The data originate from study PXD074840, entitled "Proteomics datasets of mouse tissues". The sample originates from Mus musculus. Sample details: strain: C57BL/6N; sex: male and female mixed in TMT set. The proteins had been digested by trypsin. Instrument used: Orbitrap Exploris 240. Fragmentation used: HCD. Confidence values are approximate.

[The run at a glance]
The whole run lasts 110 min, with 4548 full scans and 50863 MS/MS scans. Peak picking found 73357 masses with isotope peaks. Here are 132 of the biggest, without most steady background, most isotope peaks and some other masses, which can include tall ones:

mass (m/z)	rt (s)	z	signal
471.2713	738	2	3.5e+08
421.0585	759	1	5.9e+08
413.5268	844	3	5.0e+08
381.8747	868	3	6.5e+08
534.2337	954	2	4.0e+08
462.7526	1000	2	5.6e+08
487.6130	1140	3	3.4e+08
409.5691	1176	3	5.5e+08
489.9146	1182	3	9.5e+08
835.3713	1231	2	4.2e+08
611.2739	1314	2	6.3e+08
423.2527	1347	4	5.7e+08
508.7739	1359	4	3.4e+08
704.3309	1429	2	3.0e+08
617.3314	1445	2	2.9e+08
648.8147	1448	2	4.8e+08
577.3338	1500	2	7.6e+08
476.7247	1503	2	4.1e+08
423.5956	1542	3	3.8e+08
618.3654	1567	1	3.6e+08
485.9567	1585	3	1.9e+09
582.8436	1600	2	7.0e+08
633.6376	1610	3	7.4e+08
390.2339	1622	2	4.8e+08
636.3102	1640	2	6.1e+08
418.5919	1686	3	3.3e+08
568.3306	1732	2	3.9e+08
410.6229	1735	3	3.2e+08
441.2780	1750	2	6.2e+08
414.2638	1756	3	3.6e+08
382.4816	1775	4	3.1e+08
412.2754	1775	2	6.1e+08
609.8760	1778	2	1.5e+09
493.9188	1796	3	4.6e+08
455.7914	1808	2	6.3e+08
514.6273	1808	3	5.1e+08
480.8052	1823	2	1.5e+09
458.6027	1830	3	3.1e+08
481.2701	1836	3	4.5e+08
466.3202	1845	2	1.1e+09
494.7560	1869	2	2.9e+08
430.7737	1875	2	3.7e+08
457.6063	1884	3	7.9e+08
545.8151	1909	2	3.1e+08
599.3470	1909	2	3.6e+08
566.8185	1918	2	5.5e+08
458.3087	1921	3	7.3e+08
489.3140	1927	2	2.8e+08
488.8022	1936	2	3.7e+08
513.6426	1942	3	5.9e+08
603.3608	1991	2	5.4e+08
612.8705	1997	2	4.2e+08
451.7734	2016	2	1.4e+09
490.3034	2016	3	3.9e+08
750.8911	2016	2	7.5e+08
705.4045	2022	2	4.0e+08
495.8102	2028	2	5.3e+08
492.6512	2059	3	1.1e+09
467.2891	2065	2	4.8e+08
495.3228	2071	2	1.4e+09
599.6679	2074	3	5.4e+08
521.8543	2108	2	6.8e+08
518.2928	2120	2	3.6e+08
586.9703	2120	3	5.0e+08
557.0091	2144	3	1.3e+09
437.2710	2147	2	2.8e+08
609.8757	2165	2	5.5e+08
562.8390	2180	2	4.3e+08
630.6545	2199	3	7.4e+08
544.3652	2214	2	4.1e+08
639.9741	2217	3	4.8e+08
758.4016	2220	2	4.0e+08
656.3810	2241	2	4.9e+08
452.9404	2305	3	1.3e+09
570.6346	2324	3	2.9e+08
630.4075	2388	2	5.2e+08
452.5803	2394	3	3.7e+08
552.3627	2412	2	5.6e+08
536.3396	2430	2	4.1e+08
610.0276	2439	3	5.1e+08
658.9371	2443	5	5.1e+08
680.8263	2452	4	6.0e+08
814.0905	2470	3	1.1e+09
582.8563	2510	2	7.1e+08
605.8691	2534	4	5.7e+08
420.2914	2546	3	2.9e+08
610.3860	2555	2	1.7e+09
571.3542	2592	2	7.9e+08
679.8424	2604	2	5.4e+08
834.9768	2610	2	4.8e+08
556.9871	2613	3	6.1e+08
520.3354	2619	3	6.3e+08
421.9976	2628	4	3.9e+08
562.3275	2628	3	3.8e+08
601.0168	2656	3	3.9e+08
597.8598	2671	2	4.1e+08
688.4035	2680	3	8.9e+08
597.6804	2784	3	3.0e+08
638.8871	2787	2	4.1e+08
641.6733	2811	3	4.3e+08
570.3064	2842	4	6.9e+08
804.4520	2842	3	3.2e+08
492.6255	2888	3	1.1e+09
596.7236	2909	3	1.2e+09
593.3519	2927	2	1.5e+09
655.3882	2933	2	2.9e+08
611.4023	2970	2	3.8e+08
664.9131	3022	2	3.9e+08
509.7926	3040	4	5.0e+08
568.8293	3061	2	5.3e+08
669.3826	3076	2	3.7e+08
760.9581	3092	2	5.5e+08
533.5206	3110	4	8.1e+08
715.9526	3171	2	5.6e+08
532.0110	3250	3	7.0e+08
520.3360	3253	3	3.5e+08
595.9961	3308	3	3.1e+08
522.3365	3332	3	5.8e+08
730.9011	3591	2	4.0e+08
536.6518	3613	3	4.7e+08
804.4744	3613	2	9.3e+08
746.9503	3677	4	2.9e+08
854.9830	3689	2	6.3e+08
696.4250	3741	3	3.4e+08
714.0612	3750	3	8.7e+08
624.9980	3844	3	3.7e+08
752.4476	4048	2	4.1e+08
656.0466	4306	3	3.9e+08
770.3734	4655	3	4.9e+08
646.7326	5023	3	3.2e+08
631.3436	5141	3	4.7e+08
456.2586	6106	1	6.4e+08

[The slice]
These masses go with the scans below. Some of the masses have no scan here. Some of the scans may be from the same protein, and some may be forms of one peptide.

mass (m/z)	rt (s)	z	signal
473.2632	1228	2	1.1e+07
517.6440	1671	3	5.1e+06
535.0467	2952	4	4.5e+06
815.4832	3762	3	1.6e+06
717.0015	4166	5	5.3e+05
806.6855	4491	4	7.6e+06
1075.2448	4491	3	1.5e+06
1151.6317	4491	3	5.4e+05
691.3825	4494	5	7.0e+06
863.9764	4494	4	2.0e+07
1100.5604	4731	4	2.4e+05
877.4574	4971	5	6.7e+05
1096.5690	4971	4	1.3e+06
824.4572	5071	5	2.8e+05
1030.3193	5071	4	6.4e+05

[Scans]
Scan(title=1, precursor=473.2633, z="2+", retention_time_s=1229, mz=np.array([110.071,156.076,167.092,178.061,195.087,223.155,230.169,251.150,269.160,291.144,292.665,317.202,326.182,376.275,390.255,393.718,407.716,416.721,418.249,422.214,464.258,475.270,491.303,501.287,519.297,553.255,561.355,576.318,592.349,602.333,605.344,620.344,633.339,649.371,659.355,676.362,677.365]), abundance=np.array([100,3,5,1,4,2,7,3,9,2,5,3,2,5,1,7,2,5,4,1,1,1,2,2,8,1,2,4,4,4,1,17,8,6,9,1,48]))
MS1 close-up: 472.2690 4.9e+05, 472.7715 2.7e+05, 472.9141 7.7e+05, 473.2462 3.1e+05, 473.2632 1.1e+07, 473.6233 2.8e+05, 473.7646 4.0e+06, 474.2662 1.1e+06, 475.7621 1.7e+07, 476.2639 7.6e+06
Call: (+229.16)-STTTGHL
Reliability: 99%
Source protein: Elongation factor 1-alpha 1 (Eef1a1, P10126) (or a close relative)
Fragment matches: 110.071 = imm. H, 167.092 = int GH-CO, 195.087 = int GH, 230.169 = whole tag, 251.150 = y2-H2O, 269.160 = y2, 317.202 = b1, 326.182 = y3, 390.255 = a2, 407.716 = b6++, 418.249 = b2, 464.258 = p-H2O++, 491.303 = a3, 501.287 = b3-H2O, 519.297 = b3, 592.349 = a4, 602.333 = b4-H2O, 620.344 = b4, 649.371 = a5, 659.355 = b5-H2O, 677.365 = b5

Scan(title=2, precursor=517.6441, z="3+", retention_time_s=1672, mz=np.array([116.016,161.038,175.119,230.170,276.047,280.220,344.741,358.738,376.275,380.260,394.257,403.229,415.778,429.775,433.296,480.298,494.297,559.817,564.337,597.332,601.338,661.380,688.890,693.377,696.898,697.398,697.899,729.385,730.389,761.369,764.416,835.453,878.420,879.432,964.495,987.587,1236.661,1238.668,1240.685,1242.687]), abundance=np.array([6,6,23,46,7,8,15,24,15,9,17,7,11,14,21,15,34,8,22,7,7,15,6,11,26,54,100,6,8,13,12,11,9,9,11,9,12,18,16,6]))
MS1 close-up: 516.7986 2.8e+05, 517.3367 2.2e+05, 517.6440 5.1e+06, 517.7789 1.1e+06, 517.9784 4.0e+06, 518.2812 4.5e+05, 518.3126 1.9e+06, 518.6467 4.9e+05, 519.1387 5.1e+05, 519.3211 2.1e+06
Call: (+229.16)-K(+229.16)EAAEMGK(+229.16)
Reliability: 99%
Source protein: Elongation factor 1-alpha 1 (Eef1a1, P10126) (or a close relative)
Fragment matches: 230.170 = whole tag, 358.738 = b2++, 376.275 = y1, 394.257 = b3++, 429.775 = b4++, 433.296 = y2, 494.297 = b5++, 559.817 = b6++, 564.337 = y3, 693.377 = y4, 764.416 = y5, 835.453 = y6, 964.495 = y7, 987.587 = b5

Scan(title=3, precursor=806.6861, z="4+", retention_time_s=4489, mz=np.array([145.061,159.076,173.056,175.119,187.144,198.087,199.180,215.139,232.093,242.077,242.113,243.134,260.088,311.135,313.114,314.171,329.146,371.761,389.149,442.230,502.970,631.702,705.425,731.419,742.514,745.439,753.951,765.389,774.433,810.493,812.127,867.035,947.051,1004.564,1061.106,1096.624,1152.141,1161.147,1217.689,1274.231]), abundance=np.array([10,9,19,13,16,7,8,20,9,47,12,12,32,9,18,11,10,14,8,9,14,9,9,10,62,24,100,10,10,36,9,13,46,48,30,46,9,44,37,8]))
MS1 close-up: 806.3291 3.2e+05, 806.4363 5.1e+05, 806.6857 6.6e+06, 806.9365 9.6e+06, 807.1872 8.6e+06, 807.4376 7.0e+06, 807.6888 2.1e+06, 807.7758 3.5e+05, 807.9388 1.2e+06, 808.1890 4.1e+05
Call: DGSASGTTLLEALDC(+57.02)ILPPTRPTDK(+229.16)PLR
Reliability: 99%
Source protein: Elongation factor 1-alpha 1 (Eef1a1, P10126)
Fragment matches: 145.061 = a2, 159.076 = int SA, 173.056 = b2, 175.119 = y1, 187.144 = int TL-CO, 215.139 = int TL, 232.093 = a3, 242.077 = b3-H2O, 243.134 = int LE, 260.088 = b3, 313.114 = b4-H2O, 314.171 = int LEA, 371.761 = y4++, 389.149 = int LDC(+57.02), 502.970 = y11+++, 631.702 = y14+++, 705.425 = y10++, 731.419 = y17+++, 742.514 = y4, 745.439 = y11-NH3++, 753.951 = y11++, 774.433 = y18+++, 810.493 = y12++, 812.127 = y19+++, 867.035 = y13++, 947.051 = y14++, 1004.564 = y15++, 1061.106 = y16++, 1096.624 = y17++, 1152.141 = y18-H2O++, 1161.147 = y18++, 1217.689 = y19++, 1274.231 = y20++

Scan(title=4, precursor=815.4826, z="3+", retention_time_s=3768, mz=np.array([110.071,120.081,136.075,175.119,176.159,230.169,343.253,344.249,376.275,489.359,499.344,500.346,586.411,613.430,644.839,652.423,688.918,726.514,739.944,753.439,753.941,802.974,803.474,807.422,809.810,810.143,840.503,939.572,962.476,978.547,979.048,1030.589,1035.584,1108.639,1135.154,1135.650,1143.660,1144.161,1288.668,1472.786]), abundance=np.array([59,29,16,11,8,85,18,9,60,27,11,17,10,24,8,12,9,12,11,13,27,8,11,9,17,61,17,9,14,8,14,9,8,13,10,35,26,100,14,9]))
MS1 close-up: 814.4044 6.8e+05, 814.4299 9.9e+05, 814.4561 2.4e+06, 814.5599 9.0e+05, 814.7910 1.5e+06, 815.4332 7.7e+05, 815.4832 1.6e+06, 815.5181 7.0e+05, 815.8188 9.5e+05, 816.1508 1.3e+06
Call: (+229.16)-RYEEIVK(+229.16)EVSTYIK(+229.16)
Reliability: 99%
Source protein: Elongation factor 1-alpha 1 (Eef1a1, P10126)
Fragment matches: 136.075 = imm. Y, 230.169 = whole tag, 376.275 = y1, 489.359 = y2, 652.423 = y3, 688.918 = b7++, 753.439 = b8++, 802.974 = b9++, 803.474 = b9++ 13C, 807.422 = b4, 809.810 = p-NH3+++, 840.503 = y5, 939.572 = y6, 978.547 = b12++, 979.048 = b12++ 13C

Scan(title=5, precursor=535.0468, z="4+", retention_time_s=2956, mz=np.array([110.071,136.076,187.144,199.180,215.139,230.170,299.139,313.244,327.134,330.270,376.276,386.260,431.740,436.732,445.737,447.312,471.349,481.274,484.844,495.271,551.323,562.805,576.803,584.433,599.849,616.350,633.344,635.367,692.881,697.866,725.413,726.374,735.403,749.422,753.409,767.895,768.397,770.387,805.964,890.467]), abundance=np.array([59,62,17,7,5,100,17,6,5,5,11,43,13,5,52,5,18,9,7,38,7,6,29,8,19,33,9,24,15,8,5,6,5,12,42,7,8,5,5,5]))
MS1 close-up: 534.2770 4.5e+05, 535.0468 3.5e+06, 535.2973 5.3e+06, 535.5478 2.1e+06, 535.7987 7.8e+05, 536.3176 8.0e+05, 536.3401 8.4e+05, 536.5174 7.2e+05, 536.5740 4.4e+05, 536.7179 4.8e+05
Call: YYVTIIDAPGHRDFIK(+229.16)
Reliability: 99%
Source protein: Elongation factor 1-alpha 1 (Eef1a1, P10126)
Fragment matches: 110.071 = imm. H, 136.076 = imm. Y, 230.170 = whole tag, 299.139 = a2, 327.134 = b2, 376.276 = y1, 471.349 = y2-H2O, 551.323 = y7++, 599.849 = y8++, 635.367 = y9++, 692.881 = y10++, 735.403 = b6-H2O, 749.422 = y11++, 805.964 = y12++

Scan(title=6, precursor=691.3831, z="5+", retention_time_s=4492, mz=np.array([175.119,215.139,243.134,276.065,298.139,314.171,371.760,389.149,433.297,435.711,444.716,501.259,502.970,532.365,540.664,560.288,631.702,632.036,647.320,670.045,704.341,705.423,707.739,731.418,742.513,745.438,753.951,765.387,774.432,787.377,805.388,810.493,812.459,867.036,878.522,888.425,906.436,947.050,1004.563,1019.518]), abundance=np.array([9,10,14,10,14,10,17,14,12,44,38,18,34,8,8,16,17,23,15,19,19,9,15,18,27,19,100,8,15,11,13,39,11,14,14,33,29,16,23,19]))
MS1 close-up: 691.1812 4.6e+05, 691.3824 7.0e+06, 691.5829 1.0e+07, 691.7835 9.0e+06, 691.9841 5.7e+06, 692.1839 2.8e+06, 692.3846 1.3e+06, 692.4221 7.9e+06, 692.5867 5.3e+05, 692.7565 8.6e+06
Against scan 3, this peptide measures about 229.16 Da heavier. Recurring here: that scan's y11+++, y12++, y13++, y14++, y14+++, y15++, y17+++ and y18+++.
Call: (+229.16)-DGSASGTTLLEALDC(+57.02)ILPPTRPTDK(+229.16)PLR
Reliability: 99%
Source protein: Elongation factor 1-alpha 1 (Eef1a1, P10126)
Fragment matches: 175.119 = y1, 215.139 = int TL, 243.134 = int LE, 276.065 = int DC(+57.02), 314.171 = int LEA, 371.760 = y4++, 389.149 = int LDC(+57.02), 502.970 = y11+++, 540.664 = y12+++, 560.288 = b4, 631.702 = y14+++, 632.036 = y14+++ 13C, 647.320 = b5, 670.045 = y15+++, 704.341 = b6, 705.423 = y10++, 707.739 = y16+++, 731.418 = y17+++, 742.513 = y4, 745.438 = y11-NH3++, 753.951 = y11++, 774.432 = y18+++, 787.377 = b7-H2O, 805.388 = b7, 810.493 = y12++, 867.036 = y13++, 888.425 = b8-H2O, 906.436 = b8, 947.050 = y14++, 1004.563 = y15++, 1019.518 = b9

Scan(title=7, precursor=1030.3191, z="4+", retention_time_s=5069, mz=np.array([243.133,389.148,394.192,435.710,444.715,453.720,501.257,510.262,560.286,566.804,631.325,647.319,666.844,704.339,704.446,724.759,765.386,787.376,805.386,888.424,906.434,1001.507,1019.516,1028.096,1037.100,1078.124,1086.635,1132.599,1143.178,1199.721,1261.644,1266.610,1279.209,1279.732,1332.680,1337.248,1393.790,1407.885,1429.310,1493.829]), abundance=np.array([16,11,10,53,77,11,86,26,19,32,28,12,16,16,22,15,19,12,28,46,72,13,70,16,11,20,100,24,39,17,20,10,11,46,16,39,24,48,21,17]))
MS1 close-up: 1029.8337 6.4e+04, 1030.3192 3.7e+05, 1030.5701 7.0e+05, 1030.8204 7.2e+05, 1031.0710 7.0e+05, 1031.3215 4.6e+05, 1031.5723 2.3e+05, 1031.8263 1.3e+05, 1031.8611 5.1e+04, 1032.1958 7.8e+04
Compared with scan 6, this peptide measures about 665.37 Da heavier. Recurring here: that scan's b4, b5, b6, b7, b8 and b9. Shifted by that mass, divided by the ion's charge: that scan's y4 to 1407.885 (y10 here), y4++ to 704.446 (y10++ here), y11++ to 1086.635 (y17++ here), y11+++ to 724.759 (y17+++ here), y12++ to 1143.178 (y18++ here).
Call: (+229.16)-DGSASGTTLLEALDC(+57.02)ILPPTRPTDK(+229.16)PLRLPLQDV
Reliability: 90%
Source protein: Elongation factor 1-alpha 1 (Eef1a1, P10126)
Fragment matches: 243.133 = int LE, 389.148 = int LDC(+57.02), 560.286 = b4, 647.319 = b5, 704.339 = b6, 704.446 = y10++, 724.759 = y17+++, 787.376 = b7-H2O, 805.386 = b7, 888.424 = b8-H2O, 906.434 = b8, 1001.507 = b9-H2O, 1019.516 = b9, 1078.124 = y17-NH3++, 1086.635 = y17++, 1132.599 = b10, 1143.178 = y18++, 1199.721 = y19++, 1261.644 = b11, 1279.732 = y20++, 1332.680 = b12, 1337.248 = y21++, 1393.790 = y22++, 1407.885 = y10, 1429.310 = y23++, 1493.829 = y24++

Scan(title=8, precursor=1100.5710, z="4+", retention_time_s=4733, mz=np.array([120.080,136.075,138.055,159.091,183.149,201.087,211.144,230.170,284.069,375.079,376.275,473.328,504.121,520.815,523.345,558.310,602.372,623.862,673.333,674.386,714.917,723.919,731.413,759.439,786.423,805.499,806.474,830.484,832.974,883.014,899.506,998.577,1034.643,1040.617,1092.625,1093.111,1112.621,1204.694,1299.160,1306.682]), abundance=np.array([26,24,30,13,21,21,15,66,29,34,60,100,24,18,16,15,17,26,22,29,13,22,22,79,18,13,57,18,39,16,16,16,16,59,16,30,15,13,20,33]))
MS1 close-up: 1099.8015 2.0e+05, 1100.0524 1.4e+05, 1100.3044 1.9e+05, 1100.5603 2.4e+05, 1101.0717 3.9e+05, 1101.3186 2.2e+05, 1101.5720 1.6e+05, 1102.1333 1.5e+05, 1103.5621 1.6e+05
Call: (+229.16)-K(+229.16)IGYNPDTVAFVPISGWNGDNM(+15.99)LEPSANMPWFK(+229.16)
Reliability: 85%
Source protein: Elongation factor 1-alpha 1 (Eef1a1, P10126)
Fragment matches: 120.080 = imm. F, 136.075 = imm. Y, 159.091 = imm. W, 230.170 = whole tag, 376.275 = y1, 523.345 = y2, 623.862 = b7++, 674.386 = b8++, 714.917 = b9-H2O++, 723.919 = b9++, 759.439 = b10++, 806.474 = y4, 832.974 = b11++, 1034.643 = b5, 1306.682 = y9

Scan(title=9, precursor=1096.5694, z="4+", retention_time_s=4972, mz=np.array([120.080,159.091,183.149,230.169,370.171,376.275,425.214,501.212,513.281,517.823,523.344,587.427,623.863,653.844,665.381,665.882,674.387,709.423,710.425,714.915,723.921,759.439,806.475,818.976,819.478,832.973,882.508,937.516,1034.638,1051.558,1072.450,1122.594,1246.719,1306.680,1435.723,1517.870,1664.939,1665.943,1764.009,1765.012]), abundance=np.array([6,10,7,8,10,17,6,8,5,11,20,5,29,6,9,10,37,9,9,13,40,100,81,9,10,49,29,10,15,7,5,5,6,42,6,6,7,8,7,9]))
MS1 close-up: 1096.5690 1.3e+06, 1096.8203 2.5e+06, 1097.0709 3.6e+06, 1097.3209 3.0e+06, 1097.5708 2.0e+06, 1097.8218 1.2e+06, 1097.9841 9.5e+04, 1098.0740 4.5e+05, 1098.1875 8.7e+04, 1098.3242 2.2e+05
Compared with scan 8, this peptide measures about 16.01 Da lighter. The peaks in common include scan 8's b8++, b9++, b10++, b11++, y1, y2, y4 and y9.
Call: (+229.16)-K(+229.16)IGYNPDTVAFVPISGWNGDNMLEPSANMPWFK(+229.16)
Reliability: 99%
Source protein: Elongation factor 1-alpha 1 (Eef1a1, P10126)
Fragment matches: 120.080 = imm. F, 159.091 = imm. W, 230.169 = whole tag, 370.171 = int PSAN, 376.275 = y1, 501.212 = int PSANM, 517.823 = b5++, 523.344 = y2, 587.427 = b1, 623.863 = b7++, 653.844 = y9++, 665.381 = b8-H2O++, 665.882 = b8-H2O++ 13C, 674.387 = b8++, 709.423 = y3, 714.915 = b9-H2O++, 723.921 = b9++, 759.439 = b10++, 806.475 = y4, 832.973 = b11++, 882.508 = b12++, 937.516 = y5, 1034.638 = b5, 1051.558 = y6, 1122.594 = y7, 1246.719 = b7, 1306.680 = y9, 1435.723 = y10, 1517.870 = b10, 1664.939 = b11, 1665.943 = b11 13C, 1764.009 = b12, 1765.012 = b12 13C

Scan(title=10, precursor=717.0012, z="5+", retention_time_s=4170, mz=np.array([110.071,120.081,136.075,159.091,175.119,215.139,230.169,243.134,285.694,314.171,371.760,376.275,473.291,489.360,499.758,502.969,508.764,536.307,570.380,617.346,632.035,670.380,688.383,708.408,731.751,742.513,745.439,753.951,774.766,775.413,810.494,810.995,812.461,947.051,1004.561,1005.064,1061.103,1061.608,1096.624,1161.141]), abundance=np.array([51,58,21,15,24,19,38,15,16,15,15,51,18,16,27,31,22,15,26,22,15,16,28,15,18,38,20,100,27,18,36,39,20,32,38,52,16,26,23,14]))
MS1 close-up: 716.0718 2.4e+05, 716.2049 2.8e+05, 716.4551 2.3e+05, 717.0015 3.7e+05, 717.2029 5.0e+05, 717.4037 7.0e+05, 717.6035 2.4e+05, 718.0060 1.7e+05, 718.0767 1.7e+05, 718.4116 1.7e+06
Against scan 6, the neutral mass is about 128.09 Da heavier. Shared peaks include scan 6's y1, y4, y4++, y11++, y11+++, y12++, y14++ and y15++. Moved by the same mass: scan 6's b4 to 688.383 (b5 here), b5 to 775.413 (b6 here).
Call: K(+229.16)DGSASGTTLLEALDC(+57.02)ILPPTRPTDK(+229.16)PLR
Reliability: 90%
Source protein: Elongation factor 1-alpha 1 (Eef1a1, P10126)
Fragment matches: 175.119 = y1, 215.139 = int TL, 230.169 = whole tag, 243.134 = int LE, 314.171 = int LEA, 371.760 = y4++, 473.291 = b2, 502.969 = y11+++, 508.764 = b9-H2O++, 617.346 = b4, 688.383 = b5, 742.513 = y4, 745.439 = y11-NH3++, 753.951 = y11++, 775.413 = b6, 810.494 = y12++, 810.995 = y12++ 13C, 947.051 = y14++, 1004.561 = y15++, 1005.064 = y15++ 13C, 1061.103 = y16++, 1061.608 = y16++ 13C, 1096.624 = y17++, 1161.141 = y18++

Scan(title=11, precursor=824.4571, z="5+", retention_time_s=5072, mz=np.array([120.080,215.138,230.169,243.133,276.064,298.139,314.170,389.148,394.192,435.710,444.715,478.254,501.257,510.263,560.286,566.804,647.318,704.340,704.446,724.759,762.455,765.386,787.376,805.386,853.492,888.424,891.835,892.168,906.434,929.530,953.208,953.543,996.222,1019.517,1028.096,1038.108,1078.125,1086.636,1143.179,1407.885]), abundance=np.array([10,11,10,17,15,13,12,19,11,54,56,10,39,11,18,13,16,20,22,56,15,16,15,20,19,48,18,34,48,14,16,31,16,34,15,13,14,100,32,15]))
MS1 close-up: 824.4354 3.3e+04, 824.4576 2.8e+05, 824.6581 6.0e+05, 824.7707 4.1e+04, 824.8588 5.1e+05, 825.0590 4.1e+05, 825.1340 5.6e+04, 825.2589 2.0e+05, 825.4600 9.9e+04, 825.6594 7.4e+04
The same neutral mass as scan 7, in a different charge state and at about the same time. The peaks in common include that scan's b7, b8, b9, y10, y10++, y17++, y17+++ and y18++.
Call: (+229.16)-DGSASGTTLLEALDC(+57.02)ILPPTRPTDK(+229.16)PLRLPLQDV
Reliability: 90%
Source protein: Elongation factor 1-alpha 1 (Eef1a1, P10126)
Fragment matches: 215.138 = int TL, 230.169 = whole tag, 243.133 = int LE, 276.064 = int DC(+57.02), 314.170 = int LEA, 389.148 = int LDC(+57.02), 560.286 = b4, 647.318 = b5, 704.340 = b6, 704.446 = y10++, 724.759 = y17+++, 762.455 = y18+++, 787.376 = b7-H2O, 805.386 = b7, 853.492 = y20+++, 888.424 = b8-H2O, 891.835 = y21+++, 892.168 = y21+++ 13C, 906.434 = b8, 929.530 = y22+++, 953.208 = y23+++, 953.543 = y23+++ 13C, 996.222 = y24+++, 1019.517 = b9, 1038.108 = y16++, 1078.125 = y17-NH3++, 1086.636 = y17++, 1143.179 = y18++, 1407.885 = y10

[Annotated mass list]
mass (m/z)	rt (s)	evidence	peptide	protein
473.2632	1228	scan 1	(+229.16)-STTTGHL	Eef1a1 (or a close relative)
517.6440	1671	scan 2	(+229.16)-K(+229.16)EAAEMGK(+229.16)	Eef1a1 (or a close relative)
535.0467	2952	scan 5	YYVTIIDAPGHRDFIK(+229.16)	Eef1a1
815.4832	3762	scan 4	(+229.16)-RYEEIVK(+229.16)EVSTYIK(+229.16)	Eef1a1
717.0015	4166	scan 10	K(+229.16)DGSASGTTLLEALDC(+57.02)ILPPTRPTDK(+229.16)PLR	Eef1a1
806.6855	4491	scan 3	DGSASGTTLLEALDC(+57.02)ILPPTRPTDK(+229.16)PLR	Eef1a1
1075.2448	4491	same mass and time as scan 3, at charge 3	DGSASGTTLLEALDC(+57.02)ILPPTRPTDK(+229.16)PLR	Eef1a1
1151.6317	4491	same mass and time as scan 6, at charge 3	(+229.16)-DGSASGTTLLEALDC(+57.02)ILPPTRPTDK(+229.16)PLR	Eef1a1
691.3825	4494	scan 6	(+229.16)-DGSASGTTLLEALDC(+57.02)ILPPTRPTDK(+229.16)PLR	Eef1a1
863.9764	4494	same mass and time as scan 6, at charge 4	(+229.16)-DGSASGTTLLEALDC(+57.02)ILPPTRPTDK(+229.16)PLR	Eef1a1
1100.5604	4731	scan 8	(+229.16)-K(+229.16)IGYNPDTVAFVPISGWNGDNM(+15.99)LEPSANMPWFK(+229.16)	Eef1a1
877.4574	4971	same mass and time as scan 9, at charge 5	(+229.16)-K(+229.16)IGYNPDTVAFVPISGWNGDNMLEPSANMPWFK(+229.16)	Eef1a1
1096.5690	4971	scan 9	(+229.16)-K(+229.16)IGYNPDTVAFVPISGWNGDNMLEPSANMPWFK(+229.16)	Eef1a1
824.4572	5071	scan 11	(+229.16)-DGSASGTTLLEALDC(+57.02)ILPPTRPTDK(+229.16)PLRLPLQDV	Eef1a1
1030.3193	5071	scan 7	(+229.16)-DGSASGTTLLEALDC(+57.02)ILPPTRPTDK(+229.16)PLRLPLQDV	Eef1a1

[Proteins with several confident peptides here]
- Scans 1, 2, 3, 4, 5, 6, 7, 8, 9, 10 and 11: 8 peptides of Elongation factor 1-alpha 1 (Eef1a1, P10126). These scans cover residues 21-27, 44-51, 85-100, 166-212 and 219-253 of its 462 residues. 2 of the peptides could also come from a close relative.